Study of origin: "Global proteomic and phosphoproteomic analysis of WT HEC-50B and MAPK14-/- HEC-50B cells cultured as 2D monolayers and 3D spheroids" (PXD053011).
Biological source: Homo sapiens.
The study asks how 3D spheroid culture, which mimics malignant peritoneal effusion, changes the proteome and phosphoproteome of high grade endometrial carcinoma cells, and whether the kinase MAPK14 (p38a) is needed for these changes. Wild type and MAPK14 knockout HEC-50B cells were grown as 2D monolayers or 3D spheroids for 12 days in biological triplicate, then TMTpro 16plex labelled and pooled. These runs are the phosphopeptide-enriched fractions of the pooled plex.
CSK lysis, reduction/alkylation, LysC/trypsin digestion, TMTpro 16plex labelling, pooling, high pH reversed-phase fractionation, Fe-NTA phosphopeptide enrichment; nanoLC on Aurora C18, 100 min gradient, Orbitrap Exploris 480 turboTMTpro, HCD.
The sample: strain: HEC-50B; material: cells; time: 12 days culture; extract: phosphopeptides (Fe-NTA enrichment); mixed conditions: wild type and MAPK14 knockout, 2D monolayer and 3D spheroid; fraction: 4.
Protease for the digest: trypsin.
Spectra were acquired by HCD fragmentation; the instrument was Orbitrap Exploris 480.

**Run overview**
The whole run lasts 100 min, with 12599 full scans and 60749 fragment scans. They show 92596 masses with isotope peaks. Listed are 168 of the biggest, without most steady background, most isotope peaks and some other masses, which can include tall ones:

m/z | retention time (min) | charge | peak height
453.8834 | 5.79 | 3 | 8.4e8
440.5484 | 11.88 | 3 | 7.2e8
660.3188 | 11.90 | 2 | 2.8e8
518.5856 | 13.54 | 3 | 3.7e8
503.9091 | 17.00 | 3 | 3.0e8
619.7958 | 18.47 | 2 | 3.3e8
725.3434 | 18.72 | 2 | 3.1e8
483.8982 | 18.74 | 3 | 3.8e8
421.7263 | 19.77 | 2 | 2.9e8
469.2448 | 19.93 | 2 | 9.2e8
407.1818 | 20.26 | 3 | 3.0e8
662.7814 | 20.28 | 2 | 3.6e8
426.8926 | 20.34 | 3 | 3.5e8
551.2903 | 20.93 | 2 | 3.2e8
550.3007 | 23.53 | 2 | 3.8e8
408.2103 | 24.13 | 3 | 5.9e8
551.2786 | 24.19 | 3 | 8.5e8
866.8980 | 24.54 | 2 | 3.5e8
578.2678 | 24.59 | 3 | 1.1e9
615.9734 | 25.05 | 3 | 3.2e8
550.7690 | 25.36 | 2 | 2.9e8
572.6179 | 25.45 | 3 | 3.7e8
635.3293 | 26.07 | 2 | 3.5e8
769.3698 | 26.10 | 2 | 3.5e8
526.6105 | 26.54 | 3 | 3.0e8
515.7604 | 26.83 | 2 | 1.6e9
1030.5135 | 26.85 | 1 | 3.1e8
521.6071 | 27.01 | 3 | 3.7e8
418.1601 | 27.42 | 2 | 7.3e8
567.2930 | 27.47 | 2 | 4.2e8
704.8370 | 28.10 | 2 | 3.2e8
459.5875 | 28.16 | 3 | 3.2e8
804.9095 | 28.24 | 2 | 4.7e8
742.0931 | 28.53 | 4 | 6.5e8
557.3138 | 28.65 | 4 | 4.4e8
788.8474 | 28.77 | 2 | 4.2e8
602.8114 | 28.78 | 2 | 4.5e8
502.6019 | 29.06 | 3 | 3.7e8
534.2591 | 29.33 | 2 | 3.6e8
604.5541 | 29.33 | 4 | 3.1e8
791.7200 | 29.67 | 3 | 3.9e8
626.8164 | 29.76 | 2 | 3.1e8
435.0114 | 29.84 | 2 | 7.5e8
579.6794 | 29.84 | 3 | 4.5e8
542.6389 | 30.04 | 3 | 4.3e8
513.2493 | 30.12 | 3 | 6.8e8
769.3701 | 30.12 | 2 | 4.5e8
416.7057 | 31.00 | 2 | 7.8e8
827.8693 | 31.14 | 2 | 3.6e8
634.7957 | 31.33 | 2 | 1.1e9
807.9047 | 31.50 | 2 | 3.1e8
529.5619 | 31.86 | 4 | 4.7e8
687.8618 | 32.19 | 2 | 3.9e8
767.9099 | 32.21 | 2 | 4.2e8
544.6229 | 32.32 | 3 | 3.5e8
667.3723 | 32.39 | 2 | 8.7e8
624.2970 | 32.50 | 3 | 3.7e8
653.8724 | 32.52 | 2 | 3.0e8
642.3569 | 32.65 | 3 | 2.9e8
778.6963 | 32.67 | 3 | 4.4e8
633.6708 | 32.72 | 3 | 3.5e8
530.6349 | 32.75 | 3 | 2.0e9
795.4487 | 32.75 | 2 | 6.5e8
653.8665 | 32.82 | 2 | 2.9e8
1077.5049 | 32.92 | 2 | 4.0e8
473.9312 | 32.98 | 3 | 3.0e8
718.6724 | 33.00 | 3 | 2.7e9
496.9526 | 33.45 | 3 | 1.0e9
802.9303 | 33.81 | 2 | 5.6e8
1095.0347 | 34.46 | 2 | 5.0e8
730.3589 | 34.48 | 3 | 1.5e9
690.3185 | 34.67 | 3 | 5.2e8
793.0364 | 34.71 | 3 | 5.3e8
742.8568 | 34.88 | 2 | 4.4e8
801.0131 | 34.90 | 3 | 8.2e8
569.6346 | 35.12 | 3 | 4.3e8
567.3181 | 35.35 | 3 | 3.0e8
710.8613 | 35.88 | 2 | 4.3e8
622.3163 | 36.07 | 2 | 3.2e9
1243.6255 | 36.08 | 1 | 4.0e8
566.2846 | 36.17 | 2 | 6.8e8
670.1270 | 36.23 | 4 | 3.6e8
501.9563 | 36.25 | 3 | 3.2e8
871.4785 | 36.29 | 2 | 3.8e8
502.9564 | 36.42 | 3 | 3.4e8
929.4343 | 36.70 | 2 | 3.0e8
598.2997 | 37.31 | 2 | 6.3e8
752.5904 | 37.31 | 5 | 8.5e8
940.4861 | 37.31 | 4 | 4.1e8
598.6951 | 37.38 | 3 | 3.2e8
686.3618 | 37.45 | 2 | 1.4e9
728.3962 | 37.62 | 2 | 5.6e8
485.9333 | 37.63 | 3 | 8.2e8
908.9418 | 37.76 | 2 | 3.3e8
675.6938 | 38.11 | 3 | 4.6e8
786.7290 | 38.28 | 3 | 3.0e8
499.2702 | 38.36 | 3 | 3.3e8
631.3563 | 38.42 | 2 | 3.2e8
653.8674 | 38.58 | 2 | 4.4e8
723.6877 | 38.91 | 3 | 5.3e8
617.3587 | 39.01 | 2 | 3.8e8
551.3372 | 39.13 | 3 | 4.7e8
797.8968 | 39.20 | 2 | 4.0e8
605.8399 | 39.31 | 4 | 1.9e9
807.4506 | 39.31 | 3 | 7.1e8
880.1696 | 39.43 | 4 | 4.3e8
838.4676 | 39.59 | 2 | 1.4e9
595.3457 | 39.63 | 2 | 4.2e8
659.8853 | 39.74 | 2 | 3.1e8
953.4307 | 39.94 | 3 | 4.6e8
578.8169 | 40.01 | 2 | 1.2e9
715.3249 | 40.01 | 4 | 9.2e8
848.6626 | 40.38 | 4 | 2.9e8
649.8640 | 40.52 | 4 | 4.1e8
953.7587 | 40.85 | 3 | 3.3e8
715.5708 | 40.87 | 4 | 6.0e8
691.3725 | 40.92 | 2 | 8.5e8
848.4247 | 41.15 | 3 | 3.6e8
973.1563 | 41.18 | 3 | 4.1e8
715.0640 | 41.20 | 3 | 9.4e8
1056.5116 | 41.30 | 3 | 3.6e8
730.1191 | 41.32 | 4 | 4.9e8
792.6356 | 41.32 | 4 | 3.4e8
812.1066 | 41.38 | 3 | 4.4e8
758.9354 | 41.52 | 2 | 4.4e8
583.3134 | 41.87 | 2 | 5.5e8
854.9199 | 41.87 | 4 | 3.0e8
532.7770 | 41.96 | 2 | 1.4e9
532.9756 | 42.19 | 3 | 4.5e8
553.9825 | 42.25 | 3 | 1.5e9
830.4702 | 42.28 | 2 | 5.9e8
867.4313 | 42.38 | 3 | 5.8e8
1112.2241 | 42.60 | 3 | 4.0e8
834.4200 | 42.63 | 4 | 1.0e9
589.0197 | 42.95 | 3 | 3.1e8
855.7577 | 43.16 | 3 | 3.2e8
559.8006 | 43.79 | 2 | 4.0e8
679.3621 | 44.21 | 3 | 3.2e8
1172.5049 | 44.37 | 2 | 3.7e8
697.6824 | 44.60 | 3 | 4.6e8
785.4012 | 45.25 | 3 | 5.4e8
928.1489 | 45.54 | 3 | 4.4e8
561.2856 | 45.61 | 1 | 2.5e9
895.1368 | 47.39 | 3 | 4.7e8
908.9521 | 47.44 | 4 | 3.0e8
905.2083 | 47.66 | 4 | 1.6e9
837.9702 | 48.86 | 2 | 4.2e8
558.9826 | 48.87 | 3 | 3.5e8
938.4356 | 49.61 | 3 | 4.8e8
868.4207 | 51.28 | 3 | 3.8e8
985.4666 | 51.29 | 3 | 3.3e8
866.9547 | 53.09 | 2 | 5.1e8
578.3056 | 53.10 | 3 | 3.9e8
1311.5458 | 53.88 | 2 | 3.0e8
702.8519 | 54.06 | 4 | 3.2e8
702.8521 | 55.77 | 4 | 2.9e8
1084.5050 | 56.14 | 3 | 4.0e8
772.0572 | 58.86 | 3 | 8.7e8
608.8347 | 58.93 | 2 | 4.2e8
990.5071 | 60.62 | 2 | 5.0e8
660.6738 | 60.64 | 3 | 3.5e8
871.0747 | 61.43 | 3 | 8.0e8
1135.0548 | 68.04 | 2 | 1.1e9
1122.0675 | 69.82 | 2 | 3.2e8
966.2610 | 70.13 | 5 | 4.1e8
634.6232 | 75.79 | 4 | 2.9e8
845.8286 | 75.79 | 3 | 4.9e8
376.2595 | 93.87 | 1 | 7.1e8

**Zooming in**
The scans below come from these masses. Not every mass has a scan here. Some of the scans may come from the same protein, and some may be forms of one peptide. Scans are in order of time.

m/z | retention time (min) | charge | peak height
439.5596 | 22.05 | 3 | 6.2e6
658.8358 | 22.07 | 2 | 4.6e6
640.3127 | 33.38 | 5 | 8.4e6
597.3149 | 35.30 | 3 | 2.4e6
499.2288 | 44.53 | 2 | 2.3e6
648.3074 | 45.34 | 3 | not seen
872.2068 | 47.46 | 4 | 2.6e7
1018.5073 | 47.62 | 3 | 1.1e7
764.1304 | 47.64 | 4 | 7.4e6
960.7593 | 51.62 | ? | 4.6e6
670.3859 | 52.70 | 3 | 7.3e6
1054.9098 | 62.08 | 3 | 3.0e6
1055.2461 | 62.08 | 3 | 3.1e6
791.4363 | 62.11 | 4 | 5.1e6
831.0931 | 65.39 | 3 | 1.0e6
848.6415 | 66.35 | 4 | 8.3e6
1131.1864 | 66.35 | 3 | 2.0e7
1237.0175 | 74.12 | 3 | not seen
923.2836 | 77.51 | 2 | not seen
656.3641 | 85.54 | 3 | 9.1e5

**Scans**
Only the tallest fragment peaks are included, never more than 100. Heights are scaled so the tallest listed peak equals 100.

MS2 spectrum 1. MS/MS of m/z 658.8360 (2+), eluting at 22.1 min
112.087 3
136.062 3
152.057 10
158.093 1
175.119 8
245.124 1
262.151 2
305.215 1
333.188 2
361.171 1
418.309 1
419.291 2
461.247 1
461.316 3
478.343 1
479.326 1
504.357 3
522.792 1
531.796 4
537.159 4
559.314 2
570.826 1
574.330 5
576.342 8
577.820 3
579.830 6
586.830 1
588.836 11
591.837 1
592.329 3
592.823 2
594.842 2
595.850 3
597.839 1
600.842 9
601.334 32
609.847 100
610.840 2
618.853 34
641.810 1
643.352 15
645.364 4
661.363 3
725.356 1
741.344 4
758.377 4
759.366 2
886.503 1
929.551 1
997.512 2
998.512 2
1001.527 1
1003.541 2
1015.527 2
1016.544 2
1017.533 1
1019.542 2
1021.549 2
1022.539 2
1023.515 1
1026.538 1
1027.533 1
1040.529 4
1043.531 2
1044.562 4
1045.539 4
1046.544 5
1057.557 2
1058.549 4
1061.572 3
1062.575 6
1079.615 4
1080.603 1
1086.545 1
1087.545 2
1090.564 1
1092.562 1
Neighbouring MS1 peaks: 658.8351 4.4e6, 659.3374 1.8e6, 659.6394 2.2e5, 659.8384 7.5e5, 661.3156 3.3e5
Assignment: (+304.21)-RDS(+79.97)LQASR (firm)
Ions assigned:
112.09 imm(R-NH3)
158.09 y1-NH3
175.12 y1
245.12 y2-NH3
262.15 y2
305.22 whole tag
333.19 y3
461.25 y4
461.32 b1
522.79 b7-H3PO4 2+
559.31 b2-NH3
574.33 y5
576.34 b2
609.85 precursor-H3PO4 2+
643.35 y6-H3PO4
645.36 b3-H3PO4
758.38 y7-H3PO4
886.50 b5-H3PO4

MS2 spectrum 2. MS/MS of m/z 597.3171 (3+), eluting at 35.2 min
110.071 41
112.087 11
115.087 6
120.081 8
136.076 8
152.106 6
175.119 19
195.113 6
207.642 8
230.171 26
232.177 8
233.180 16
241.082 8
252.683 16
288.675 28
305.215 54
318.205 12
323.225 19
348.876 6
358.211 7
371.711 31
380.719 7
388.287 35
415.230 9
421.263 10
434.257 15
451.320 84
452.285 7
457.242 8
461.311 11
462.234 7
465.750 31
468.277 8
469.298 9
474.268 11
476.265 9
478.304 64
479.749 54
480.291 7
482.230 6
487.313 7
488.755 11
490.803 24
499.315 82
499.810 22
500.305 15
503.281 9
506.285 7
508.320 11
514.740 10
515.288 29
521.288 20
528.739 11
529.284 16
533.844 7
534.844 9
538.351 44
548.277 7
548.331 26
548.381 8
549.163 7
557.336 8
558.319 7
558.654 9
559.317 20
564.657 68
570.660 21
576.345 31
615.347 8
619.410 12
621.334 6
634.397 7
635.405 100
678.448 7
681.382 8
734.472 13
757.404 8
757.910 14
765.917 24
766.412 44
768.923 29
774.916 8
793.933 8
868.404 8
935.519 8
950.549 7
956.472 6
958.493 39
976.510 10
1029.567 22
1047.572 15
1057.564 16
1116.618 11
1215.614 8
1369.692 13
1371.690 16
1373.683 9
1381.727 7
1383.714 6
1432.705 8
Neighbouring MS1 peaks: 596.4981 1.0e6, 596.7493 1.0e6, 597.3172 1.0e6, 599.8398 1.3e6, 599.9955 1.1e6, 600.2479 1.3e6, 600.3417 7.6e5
Assignment: (+304.21)-RDPS(+79.97)SEVPSK(+304.21) (good)
Ions assigned:
112.09 imm(R-NH3)
288.68 b2 2+
305.22 whole tag
318.21 y3 2+
371.71 b4-H3PO4 2+
415.23 b5-H3PO4 2+
451.32 y1
461.31 b1
479.75 b6-H3PO4 2+
528.74 b6 2+
529.28 b7-H3PO4 2+
538.35 y2
559.32 b2-NH3
564.66 precursor-H3PO4 3+
576.35 b2
621.33 b9-H3PO4 2+
635.41 y3
734.47 y4
950.55 y6
958.49 b6-H3PO4
1057.56 b7-H3PO4
1116.62 y8-H3PO4

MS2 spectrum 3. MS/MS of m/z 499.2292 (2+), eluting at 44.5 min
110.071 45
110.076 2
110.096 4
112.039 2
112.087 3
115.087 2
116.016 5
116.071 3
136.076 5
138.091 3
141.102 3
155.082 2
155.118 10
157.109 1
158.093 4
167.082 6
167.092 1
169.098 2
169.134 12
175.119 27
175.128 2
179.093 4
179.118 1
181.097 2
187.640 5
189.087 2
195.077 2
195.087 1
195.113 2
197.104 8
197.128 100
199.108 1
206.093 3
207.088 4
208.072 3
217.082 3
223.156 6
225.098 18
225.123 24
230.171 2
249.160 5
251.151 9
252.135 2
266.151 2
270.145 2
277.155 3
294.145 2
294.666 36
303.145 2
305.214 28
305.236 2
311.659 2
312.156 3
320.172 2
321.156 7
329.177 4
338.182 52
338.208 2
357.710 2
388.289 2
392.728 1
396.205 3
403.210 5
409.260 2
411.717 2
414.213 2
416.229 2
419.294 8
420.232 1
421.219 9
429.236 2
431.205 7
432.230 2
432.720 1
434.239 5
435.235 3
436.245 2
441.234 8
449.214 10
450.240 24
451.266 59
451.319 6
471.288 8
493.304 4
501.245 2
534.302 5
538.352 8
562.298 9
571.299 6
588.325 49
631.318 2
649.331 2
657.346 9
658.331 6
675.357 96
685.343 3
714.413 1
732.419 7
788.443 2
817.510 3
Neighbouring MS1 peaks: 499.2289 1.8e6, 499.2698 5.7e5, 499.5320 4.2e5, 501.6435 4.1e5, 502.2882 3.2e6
Assignment: (+42.01)-S(+79.97)LSHLYR (firm)
Ions assigned:
110.07 imm(H)
112.09 imm(R-NH3)
136.08 imm(Y)
157.11 y1-H2O
158.09 y1-NH3
175.12 y1
197.10 int. SH-CO
207.09 int. SH-H2O
223.16 int. HL-CO
225.10 int. SH
225.12 b2-H3PO4
249.16 int. LY-CO
251.15 int. HL
277.16 int. LY
294.67 y4 2+
312.16 b3-H3PO4
320.17 y2-H2O
321.16 y2-NH3
329.18 y5-H2O 2+
338.18 y2
414.21 int. HLY
434.24 y3-NH3
449.21 b4-H3PO4
450.24 precursor-H3PO4 2+
451.27 y3
501.25 int. SHLY
562.30 b5-H3PO4
571.30 y4-NH3
588.33 y4
657.35 y5-H2O
658.33 y5-NH3
675.36 y5
788.44 y6

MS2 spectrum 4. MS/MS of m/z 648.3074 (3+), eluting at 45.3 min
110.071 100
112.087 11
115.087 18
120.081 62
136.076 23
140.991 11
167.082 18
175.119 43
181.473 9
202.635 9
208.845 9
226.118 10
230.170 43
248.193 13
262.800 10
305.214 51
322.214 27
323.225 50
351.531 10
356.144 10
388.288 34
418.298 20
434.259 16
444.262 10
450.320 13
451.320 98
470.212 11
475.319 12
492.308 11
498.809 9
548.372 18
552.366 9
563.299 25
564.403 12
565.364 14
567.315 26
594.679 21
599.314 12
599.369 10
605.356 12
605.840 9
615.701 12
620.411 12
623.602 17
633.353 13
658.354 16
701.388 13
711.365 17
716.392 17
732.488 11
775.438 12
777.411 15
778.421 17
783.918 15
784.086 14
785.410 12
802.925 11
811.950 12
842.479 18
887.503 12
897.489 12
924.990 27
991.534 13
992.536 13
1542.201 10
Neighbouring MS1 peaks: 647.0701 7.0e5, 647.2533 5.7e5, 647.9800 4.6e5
Assignment: no confident match

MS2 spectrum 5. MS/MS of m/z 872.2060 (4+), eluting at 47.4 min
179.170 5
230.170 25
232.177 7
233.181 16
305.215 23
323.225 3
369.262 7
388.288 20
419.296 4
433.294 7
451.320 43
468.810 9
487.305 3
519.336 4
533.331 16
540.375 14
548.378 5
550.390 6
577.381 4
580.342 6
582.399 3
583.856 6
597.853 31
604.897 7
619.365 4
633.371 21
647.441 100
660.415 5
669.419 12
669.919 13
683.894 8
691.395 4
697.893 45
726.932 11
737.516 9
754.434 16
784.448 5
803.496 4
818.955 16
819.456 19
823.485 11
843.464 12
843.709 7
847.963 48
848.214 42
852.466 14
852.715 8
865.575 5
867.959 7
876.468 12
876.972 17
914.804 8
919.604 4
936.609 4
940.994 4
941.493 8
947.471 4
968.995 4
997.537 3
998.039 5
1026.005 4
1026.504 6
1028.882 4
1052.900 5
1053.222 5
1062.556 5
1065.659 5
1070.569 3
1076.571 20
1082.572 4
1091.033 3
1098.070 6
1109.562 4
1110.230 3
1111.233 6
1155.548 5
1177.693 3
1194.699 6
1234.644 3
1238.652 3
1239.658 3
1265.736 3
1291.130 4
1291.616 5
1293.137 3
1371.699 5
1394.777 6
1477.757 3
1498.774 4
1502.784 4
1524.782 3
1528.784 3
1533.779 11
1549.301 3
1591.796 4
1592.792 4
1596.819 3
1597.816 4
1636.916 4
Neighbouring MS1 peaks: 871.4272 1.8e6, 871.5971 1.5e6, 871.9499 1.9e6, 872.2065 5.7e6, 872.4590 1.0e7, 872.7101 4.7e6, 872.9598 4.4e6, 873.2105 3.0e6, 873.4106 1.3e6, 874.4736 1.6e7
Assignment: (+304.21)-K(+304.21)GAAEEAELEDS(+79.97)DDEEK(+304.21)PVK(+304.21) (firm)
Ions assigned:
305.22 whole tag
369.26 b1 2+
433.29 b3 2+
451.32 y1
468.81 b4 2+
533.33 b5 2+
540.38 y4 2+
550.39 y2
597.85 b6 2+
604.90 y5 2+
633.37 b7 2+
647.44 y3
660.42 y6-H2O 2+
669.42 y6 2+
669.92 y6 2+ 13C
691.40 int. EEK(+304.21)
697.89 b8 2+
726.93 y7 2+
737.52 b1
754.43 b9 2+
784.45 y8 2+
818.96 b10 2+
819.46 b10 2+ 13C
865.58 b3
876.47 b11 2+
876.97 b11 2+ 13C
936.61 b4
940.99 y11-H3PO4 2+
941.49 y11-H3PO4 2+ 13C
997.54 y12-H3PO4 2+
998.04 y12-H3PO4 2+ 13C
1026.01 b14-H3PO4 2+
1026.50 b14-H3PO4 2+ 13C
1065.66 b5
1194.70 b6
1265.74 b7
1394.78 b8
1636.92 b10

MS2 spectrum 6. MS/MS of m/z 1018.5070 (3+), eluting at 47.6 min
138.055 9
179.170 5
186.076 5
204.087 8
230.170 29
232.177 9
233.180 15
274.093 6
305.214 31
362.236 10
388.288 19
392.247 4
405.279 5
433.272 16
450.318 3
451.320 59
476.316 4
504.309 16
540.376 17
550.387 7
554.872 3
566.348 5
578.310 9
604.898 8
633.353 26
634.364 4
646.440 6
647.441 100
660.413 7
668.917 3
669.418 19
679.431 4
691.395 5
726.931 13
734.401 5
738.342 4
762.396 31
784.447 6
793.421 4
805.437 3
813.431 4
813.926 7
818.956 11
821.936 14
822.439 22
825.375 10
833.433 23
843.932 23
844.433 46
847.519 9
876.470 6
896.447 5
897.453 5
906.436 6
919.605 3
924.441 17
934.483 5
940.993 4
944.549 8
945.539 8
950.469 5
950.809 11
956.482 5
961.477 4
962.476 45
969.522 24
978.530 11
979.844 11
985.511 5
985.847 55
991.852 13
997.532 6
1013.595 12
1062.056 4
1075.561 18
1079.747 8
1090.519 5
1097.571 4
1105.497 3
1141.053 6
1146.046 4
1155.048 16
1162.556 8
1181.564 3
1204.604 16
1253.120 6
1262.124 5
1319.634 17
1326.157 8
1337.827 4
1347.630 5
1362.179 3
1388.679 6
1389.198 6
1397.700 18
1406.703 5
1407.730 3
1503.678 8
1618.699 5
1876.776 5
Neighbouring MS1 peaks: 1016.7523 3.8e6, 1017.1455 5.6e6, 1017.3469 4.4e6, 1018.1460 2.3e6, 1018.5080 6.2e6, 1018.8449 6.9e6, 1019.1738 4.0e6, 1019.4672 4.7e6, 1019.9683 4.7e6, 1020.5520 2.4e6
Against scan 5, the neutral mass is about 432.30 Da lighter. The peaks in common include scan 5's y1, y2, y3, y4 2+, y5 2+, y6 2+, y7 2+ and y8 2+. Moved by the same mass: that scan's b3 to 433.27 (b2 here), b4 to 504.31 (b3 here), b5 to 633.35 (b4 here), b6 to 762.40 (b5 here), b7 to 833.43 (b6 here).
Assignment: (+304.21)-GAAEEAELEDS(+79.97)DDEEK(+304.21)PVK(+304.21) (firm)
Ions assigned:
305.21 whole tag
362.24 b1
405.28 a2
433.27 b2
451.32 y1
476.32 a3
504.31 b3
540.38 y4 2+
550.39 y2
604.90 y5 2+
633.35 b4
647.44 y3
660.41 y6-H2O 2+
669.42 y6 2+
691.40 int. EEK(+304.21)
726.93 y7 2+
734.40 a5
762.40 b5
784.45 y8 2+
805.44 a6
818.96 y9-H3PO4 2+
833.43 b6
876.47 y10-H3PO4 2+
934.48 a7
940.99 y11-H3PO4 2+
962.48 b7
985.85 precursor-H3PO4 3+
997.53 y12-H3PO4 2+
1062.06 y13-H3PO4 2+
1075.56 b8
1079.75 y4
1097.57 y14-H3PO4 2+
1155.05 b16-H3PO4 2+
1204.60 b9
1253.12 b18-H3PO4 2+
1262.12 y17-H3PO4 2+
1319.63 b10
1337.83 y6
1503.68 b12-H3PO4
1618.70 b13-H3PO4
1876.78 b15-H3PO4

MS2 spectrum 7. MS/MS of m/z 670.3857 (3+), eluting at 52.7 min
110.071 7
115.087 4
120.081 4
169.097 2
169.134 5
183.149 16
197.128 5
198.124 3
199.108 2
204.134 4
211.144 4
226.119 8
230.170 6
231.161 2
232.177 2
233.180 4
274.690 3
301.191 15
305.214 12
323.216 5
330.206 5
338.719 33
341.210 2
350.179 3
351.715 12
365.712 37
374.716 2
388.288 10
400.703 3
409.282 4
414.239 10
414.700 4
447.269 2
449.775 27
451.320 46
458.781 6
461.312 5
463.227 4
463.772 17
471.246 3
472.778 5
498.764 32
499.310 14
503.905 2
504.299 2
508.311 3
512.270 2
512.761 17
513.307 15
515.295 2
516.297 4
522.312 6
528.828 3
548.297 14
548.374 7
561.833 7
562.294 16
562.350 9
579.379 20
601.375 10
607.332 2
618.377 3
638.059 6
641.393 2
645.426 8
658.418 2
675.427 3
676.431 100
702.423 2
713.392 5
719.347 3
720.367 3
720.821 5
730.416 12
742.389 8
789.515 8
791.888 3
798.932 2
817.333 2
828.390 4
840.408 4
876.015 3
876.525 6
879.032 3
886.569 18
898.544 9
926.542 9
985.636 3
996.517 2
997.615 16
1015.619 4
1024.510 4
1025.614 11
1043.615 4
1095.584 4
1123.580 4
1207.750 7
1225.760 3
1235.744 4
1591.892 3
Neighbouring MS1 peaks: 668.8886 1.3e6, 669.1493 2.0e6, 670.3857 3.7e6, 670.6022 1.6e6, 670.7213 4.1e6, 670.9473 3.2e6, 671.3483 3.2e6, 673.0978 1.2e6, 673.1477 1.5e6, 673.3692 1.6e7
Assignment: (+304.21)-RAS(+79.97)EPVVPLPQK(+304.21) (firm)
Ions assigned:
169.13 int. PV-CO
183.15 int. PL-CO
197.13 int. PV
198.12 int. PQ-CO
211.14 int. PL
226.12 int. PQ
231.16 b1 2+
301.19 b3-H3PO4 2+
305.21 whole tag
330.21 y3-NH3 2+
338.72 y3 2+
350.18 b3 2+
365.71 b4-H3PO4 2+
409.28 int. VVPL
414.24 b5-H3PO4 2+
414.70 b4 2+
451.32 y1
461.31 b1
463.23 b5 2+
463.77 b6-H3PO4 2+
512.76 b6 2+
513.31 b7-H3PO4 2+
561.83 b8-H3PO4 2+
562.29 b7 2+
562.35 y2-NH3
579.38 y2
601.38 b3-H3PO4
618.38 b9-H3PO4 2+
658.42 y3-H2O
676.43 y3
730.42 b4-H3PO4
789.52 y4
828.39 b4
886.57 y5
926.54 b6-H3PO4
985.64 y6
996.52 a6
1024.51 b6
1025.61 b7-H3PO4
1095.58 a7
1123.58 b7
1235.74 b9-H3PO4

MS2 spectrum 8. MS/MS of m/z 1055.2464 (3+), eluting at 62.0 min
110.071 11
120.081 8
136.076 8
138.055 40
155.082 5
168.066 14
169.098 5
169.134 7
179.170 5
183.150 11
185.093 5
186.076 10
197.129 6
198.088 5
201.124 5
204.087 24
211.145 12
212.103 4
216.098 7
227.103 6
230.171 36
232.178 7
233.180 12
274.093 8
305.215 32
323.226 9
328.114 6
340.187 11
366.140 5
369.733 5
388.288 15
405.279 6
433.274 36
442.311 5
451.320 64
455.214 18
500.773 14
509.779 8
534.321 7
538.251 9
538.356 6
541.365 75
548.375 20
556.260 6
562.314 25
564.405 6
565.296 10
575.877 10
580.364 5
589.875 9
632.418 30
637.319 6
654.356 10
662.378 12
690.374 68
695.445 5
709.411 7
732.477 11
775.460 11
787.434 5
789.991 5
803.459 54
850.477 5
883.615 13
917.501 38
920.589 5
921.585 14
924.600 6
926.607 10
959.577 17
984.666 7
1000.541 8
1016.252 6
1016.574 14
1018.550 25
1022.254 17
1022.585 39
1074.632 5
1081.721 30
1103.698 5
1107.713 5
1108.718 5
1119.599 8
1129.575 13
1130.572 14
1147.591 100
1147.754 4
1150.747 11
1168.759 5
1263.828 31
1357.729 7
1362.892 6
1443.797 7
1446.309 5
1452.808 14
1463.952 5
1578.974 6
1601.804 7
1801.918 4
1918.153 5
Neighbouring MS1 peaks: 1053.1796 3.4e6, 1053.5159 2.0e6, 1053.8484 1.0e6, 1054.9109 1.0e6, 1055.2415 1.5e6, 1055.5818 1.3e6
Assignment: (+304.21)-QEQINTEPLEDTVLS(+79.97)PTK(+304.21)K(+304.21) via the M+1 peak (firm)
Ions assigned:
183.15 int. PL-CO
198.09 int. NT-H2O
201.12 int. TV
211.15 int. PL
216.10 int. NT
227.10 int. EP
305.22 whole tag
340.19 int. EPL
405.28 a1
433.27 b1
442.31 y2 2+
451.32 y1
455.21 int. PLED
534.32 a2
541.37 y4 2+
556.26 int. PLEDT
562.31 b2
575.88 y5-H3PO4 2+
632.42 y6-H3PO4 2+
662.38 a3
690.37 b3
732.48 y8-H3PO4 2+
775.46 a4
789.99 y9-H3PO4 2+
803.46 b4
883.62 y2
917.50 b5
959.58 y12-H3PO4 2+
984.67 y3
1000.54 b6-H2O
1018.55 b6
1022.25 precursor-H3PO4 3+
1022.59 precursor-H3PO4 3+ 13C
1074.63 y14-H3PO4 2+
1081.72 y4
1119.60 a7
1129.58 b7-H2O
1130.57 b7-NH3
1147.59 b7
1150.75 y5-H3PO4
1263.83 y6-H3PO4
1357.73 b9
1362.89 y7-H3PO4
1463.95 y8-H3PO4
1578.97 y9-H3PO4
1601.80 b11
1801.92 b13
1918.15 y12-H3PO4

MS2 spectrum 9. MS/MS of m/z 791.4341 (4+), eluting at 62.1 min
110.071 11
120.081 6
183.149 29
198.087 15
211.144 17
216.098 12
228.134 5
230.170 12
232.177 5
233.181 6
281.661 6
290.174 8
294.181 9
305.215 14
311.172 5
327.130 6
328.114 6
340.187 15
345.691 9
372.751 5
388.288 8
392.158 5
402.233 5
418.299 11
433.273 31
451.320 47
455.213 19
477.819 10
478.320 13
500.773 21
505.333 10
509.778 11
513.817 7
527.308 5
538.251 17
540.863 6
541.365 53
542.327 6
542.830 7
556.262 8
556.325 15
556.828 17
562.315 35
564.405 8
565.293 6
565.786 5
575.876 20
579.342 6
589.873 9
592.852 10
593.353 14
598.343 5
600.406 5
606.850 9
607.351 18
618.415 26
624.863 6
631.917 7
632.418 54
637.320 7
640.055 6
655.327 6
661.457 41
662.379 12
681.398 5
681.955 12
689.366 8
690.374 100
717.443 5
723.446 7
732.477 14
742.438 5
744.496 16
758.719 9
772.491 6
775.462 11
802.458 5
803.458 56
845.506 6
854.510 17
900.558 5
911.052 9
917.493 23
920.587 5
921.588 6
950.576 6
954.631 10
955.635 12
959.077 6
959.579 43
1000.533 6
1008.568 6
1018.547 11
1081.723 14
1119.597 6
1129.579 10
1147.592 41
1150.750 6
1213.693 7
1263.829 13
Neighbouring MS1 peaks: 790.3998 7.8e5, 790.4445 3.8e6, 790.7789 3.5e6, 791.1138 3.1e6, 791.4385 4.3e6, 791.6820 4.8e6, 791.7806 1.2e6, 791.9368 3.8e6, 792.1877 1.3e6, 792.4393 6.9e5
Assignment: (+304.21)-QEQINTEPLEDTVLS(+79.97)PTK(+304.21)K(+304.21) (firm)
Ions assigned:
183.15 int. PL-CO
198.09 int. NT-H2O
211.14 int. PL
216.10 int. NT
228.13 int. IN
305.22 whole tag
340.19 int. EPL
433.27 b1
451.32 y1
455.21 int. PLED
541.37 y4 2+
556.26 int. PLEDT
562.32 b2
575.88 y5-H3PO4 2+
624.86 y5 2+
632.42 y6-H3PO4 2+
655.33 int. PLEDTV
662.38 a3
681.96 y7-H3PO4 2+
690.37 b3
732.48 y8-H3PO4 2+
775.46 a4
803.46 b4
854.51 y10-H3PO4 2+
911.05 y11-H3PO4 2+
917.49 b5
959.58 y12-H3PO4 2+
1000.53 b6-H2O
1008.57 y12 2+
1018.55 b6
1081.72 y4
1119.60 a7
1129.58 b7-H2O
1147.59 b7
1150.75 y5-H3PO4
1263.83 y6-H3PO4

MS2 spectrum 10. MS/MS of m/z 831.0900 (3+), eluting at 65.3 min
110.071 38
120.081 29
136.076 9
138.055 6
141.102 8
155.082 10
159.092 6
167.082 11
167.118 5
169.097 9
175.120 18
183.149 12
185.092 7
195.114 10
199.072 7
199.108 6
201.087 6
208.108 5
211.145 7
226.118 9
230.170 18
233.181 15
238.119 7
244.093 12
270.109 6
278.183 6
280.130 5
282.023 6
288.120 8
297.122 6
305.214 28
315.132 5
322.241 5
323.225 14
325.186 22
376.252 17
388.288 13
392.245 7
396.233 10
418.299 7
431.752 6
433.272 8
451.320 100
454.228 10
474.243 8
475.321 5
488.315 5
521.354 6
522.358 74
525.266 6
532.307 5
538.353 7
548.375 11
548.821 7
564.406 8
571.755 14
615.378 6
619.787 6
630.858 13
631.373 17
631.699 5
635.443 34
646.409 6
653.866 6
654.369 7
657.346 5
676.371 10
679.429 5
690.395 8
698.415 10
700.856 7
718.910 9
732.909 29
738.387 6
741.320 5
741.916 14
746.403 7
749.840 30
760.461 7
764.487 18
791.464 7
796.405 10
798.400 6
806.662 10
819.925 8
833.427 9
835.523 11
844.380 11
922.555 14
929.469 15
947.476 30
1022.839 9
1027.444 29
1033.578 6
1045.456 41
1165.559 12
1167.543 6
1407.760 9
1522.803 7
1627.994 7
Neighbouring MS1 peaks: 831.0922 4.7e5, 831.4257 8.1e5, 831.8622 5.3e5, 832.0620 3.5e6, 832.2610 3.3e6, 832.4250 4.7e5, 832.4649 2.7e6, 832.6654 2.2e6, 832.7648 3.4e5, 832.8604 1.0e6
Assignment: (+304.21)-ASS(+79.97)VDSNPLNEASAELAK(+304.21) (fair) / (+304.21)-AS(+79.97)SVDSNPLNEASAELAK(+304.21) (speculative)
These differ only in where the modification sits.
Ions assigned, taking the likeliest candidate:
270.11 int. EAS-H2O
288.12 int. EAS
297.12 int. NEA-H2O
305.21 whole tag
315.13 int. NEA
325.19 int. NPL
376.25 b1
451.32 y1
454.23 int. PLNE
522.36 y2
525.27 int. PLNEA
532.31 b3-H3PO4
631.37 b4-H3PO4
635.44 y3
746.40 b5-H3PO4
764.49 y4
833.43 b6-H3PO4
835.52 y5
844.38 b5
922.56 y6
947.48 b7-H3PO4
1027.44 b7-H2O
1045.46 b7

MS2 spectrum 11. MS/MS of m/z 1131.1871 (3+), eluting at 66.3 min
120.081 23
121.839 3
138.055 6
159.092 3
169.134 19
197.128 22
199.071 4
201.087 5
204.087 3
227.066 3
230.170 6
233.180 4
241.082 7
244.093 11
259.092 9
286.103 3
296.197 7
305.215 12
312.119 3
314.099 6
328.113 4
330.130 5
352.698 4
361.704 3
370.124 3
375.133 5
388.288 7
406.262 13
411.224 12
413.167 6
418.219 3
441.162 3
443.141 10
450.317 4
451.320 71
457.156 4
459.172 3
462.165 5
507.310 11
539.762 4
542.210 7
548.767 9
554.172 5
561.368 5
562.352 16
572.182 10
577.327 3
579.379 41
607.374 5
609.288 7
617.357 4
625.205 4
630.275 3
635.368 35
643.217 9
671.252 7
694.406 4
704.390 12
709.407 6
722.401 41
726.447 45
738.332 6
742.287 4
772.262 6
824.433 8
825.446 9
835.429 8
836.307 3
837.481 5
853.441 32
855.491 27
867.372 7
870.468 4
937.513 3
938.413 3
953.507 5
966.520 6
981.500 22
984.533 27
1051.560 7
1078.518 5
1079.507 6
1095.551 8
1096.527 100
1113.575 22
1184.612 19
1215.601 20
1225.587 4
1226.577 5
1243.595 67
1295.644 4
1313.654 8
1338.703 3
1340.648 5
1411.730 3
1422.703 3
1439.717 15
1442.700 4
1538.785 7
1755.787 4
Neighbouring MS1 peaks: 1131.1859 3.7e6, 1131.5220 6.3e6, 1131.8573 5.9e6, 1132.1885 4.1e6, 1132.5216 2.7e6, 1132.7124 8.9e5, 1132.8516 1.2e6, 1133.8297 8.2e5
Assignment: (+304.21)-TTQSMQDFPVVDS(+79.97)EEEAEEEFQK(+304.21) (firm)
Ions assigned:
120.08 imm(F)
169.13 int. PV-CO
197.13 int. PV
201.09 int. EA
241.08 int. EE-H2O
244.09 int. QD
259.09 int. EE
296.20 int. PVV
305.22 whole tag
312.12 int. EEA-H2O
330.13 int. EEA
375.13 int. MQD
406.26 b1
411.22 int. PVVD
451.32 y1
459.17 int. EEEA
462.17 int. SMQD
507.31 b2
561.37 y2-H2O
562.35 y2-NH3
579.38 y2
607.37 a3
617.36 b3-H2O
635.37 b3
694.41 a4
704.39 b4-H2O
722.40 b4
726.45 y3
825.45 a5
835.43 b5-H2O
837.48 y4-H2O
853.44 b5
855.49 y4
953.51 a6
966.52 y5-H2O
981.50 b6
984.53 y5
1078.52 b7-H2O
1079.51 b7-NH3
1096.53 b7
1113.58 y6
1184.61 y7
1215.60 a8
1225.59 b8-H2O
1226.58 b8-NH3
1243.60 b8
1295.64 y8-H2O
1313.65 y8
1340.65 b9
1411.73 a10
1439.72 b10
1442.70 y9
1538.79 b11
1755.79 y12-H3PO4

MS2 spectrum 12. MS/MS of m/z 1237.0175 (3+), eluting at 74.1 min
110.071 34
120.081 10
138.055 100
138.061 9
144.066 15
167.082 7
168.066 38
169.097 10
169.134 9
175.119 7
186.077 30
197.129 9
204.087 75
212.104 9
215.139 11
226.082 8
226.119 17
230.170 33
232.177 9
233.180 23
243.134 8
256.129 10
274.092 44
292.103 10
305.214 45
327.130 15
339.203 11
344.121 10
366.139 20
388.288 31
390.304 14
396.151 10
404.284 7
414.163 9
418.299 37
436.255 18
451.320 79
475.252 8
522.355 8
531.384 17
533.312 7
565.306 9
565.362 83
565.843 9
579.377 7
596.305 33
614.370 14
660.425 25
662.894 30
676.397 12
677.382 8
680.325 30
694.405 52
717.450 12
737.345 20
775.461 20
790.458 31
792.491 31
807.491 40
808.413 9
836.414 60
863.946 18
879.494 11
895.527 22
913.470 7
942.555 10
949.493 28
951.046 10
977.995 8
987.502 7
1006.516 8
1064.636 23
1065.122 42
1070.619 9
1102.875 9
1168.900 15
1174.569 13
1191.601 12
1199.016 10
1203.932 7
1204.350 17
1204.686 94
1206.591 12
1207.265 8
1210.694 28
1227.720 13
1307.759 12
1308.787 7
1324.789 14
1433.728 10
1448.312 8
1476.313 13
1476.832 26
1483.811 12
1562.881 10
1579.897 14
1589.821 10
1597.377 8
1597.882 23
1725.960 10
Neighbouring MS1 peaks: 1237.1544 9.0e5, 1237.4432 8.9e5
Assignment: (+304.21)-ILEGPQQSLSGS(+79.97)PLQPIPASPPPQIPPGLRPR (tentative) / (+304.21)-ILEGPQQS(+79.97)LSGSPLQPIPASPPPQIPPGLRPR (speculative) / (+304.21)-ILEGPQQSLS(+79.97)GSPLQPIPASPPPQIPPGLRPR (speculative)
These differ only in where the modification sits.
Ions assigned, taking the likeliest candidate:
175.12 y1
256.13 int. PAS
305.21 whole tag
339.20 int. PLQ
390.30 a1
418.30 b1
436.26 int. PLQP
531.38 b2
533.31 int. PPPQI
565.84 y10 2+
614.37 y11 2+
660.43 b3
662.89 y12 2+
717.45 b4
775.46 y7-NH3
790.46 y15 2+
792.49 y7
895.53 y17 2+
942.56 b6
951.05 y18-NH3 2+
1064.64 y20 2+
1070.62 b7
1204.35 precursor-H3PO4 3+
1210.69 y11-NH3
1227.72 y11
1307.76 y12-NH3
1324.79 y12
1476.31 y29-H3PO4 2+
1483.81 b12-H3PO4
1562.88 y15-NH3
1579.90 y15
1589.82 y30 2+
1597.38 y31-H3PO4 2+
1597.88 y31-H3PO4 2+ 13C

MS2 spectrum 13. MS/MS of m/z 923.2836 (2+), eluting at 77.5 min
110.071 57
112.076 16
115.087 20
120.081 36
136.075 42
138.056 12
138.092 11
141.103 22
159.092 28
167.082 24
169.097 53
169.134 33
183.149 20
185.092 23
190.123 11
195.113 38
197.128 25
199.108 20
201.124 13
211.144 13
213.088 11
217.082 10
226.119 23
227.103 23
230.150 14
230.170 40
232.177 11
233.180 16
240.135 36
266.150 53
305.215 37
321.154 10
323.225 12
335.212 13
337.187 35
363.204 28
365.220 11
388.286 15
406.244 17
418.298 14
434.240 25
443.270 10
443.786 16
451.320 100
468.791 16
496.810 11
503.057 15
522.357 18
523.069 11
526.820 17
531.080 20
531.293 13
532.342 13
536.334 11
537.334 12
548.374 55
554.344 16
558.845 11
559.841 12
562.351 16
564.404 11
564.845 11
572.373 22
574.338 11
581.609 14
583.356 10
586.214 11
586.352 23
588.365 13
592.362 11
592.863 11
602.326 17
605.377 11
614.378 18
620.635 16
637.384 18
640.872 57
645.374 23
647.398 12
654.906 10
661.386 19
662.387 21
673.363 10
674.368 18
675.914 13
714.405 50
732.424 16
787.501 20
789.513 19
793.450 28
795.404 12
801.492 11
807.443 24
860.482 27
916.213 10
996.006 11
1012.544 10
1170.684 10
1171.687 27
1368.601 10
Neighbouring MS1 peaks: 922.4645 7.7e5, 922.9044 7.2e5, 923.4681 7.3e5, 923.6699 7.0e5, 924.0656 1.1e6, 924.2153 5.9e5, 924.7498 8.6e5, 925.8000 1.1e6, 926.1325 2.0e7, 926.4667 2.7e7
Assignment: none found

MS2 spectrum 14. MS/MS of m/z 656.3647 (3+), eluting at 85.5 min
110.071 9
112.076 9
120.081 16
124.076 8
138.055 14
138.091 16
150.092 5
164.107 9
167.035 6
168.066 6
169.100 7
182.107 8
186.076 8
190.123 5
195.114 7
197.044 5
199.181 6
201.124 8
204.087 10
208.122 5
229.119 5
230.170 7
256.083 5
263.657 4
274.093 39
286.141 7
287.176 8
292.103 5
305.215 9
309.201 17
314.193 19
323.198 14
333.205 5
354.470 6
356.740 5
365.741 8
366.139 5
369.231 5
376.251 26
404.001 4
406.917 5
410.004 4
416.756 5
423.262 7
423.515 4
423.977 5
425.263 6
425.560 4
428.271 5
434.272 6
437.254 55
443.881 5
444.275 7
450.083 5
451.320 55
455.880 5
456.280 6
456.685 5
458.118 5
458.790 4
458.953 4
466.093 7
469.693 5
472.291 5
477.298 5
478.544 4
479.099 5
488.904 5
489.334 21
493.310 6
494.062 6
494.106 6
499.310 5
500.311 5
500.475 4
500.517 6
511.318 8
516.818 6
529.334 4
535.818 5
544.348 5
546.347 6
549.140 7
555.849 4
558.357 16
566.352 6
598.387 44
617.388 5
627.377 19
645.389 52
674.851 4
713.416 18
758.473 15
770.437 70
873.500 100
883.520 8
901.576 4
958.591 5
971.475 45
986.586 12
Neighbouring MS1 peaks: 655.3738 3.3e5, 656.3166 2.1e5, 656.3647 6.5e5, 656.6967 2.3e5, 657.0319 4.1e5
Assignment: (+304.21)-AIS(+79.97)SLDLLGDFK(+304.21) (fair) / (+304.21)-AISS(+79.97)LDLLGDFK(+304.21) (speculative)
These differ only in where the modification sits.
Ions assigned, taking the likeliest candidate:
120.08 imm(F)
201.12 int. SL
229.12 int. LD
286.14 int. LGD
305.22 whole tag
376.25 b1
451.32 y1
489.33 b2
558.36 b3-H3PO4
598.39 y2
645.39 b4-H3PO4
713.42 y3
758.47 b5-H3PO4
770.44 y4
873.50 b6-H3PO4
883.52 y5
971.48 b6
986.59 b7-H3PO4

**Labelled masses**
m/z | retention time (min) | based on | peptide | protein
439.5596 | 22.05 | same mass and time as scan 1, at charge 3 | (+304.21)-RDS(+79.97)LQASR | SHROOM4
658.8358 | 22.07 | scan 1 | (+304.21)-RDS(+79.97)LQASR | SHROOM4
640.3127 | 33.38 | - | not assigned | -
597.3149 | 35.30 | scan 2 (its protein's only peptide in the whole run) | (+304.21)-RDPS(+79.97)SEVPSK(+304.21) | SMC5 (rests on one peptide)
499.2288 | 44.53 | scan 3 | (+42.01)-S(+79.97)LSHLYR | TFIP11
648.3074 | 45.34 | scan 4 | not assigned | -
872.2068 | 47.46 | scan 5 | (+304.21)-K(+304.21)GAAEEAELEDS(+79.97)DDEEK(+304.21)PVK(+304.21) | TFIP11
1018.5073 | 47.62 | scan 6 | (+304.21)-GAAEEAELEDS(+79.97)DDEEK(+304.21)PVK(+304.21) | TFIP11
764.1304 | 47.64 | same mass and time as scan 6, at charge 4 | (+304.21)-GAAEEAELEDS(+79.97)DDEEK(+304.21)PVK(+304.21) | TFIP11
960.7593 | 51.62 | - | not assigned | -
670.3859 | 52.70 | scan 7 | (+304.21)-RAS(+79.97)EPVVPLPQK(+304.21) | SHROOM4
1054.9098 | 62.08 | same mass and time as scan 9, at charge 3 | (+304.21)-QEQINTEPLEDTVLS(+79.97)PTK(+304.21)K(+304.21) | POLR1G
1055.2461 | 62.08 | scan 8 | (+304.21)-QEQINTEPLEDTVLS(+79.97)PTK(+304.21)K(+304.21) via the M+1 peak | POLR1G
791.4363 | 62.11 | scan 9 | (+304.21)-QEQINTEPLEDTVLS(+79.97)PTK(+304.21)K(+304.21) | POLR1G
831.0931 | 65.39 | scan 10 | (+304.21)-ASS(+79.97)VDSNPLNEASAELAK(+304.21) (site uncertain) | SHROOM4
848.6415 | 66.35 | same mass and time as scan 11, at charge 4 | (+304.21)-TTQSMQDFPVVDS(+79.97)EEEAEEEFQK(+304.21) | TFIP11
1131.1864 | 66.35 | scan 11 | (+304.21)-TTQSMQDFPVVDS(+79.97)EEEAEEEFQK(+304.21) | TFIP11
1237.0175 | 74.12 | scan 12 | (+304.21)-ILEGPQQSLSGS(+79.97)PLQPIPASPPPQIPPGLRPR (site uncertain) | POLR1G
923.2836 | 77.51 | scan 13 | not assigned | -
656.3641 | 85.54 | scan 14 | (+304.21)-AIS(+79.97)SLDLLGDFK(+304.21) (site uncertain) | SHROOM4

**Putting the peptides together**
- Scans 1, 7, 10 and 14: 4 peptides of Protein Shroom4 (SHROOM4, Q9ULL8). These scans cover residues 280-287, 297-308, 376-393 and 1017-1028 of its 1493 residues.
- Scans 3, 5, 6 and 11: 4 peptides of Tuftelin-interacting protein 11 (TFIP11, Q9UBB9). These scans cover residues 2-8, 87-106 and 198-220 of its 837 residues.
- Scans 8, 9 and 12: 2 peptides of DNA-directed RNA polymerase I subunit RPA34 (POLR1G, O15446). These scans cover residues 117-148 and 271-289 of its 510 residues.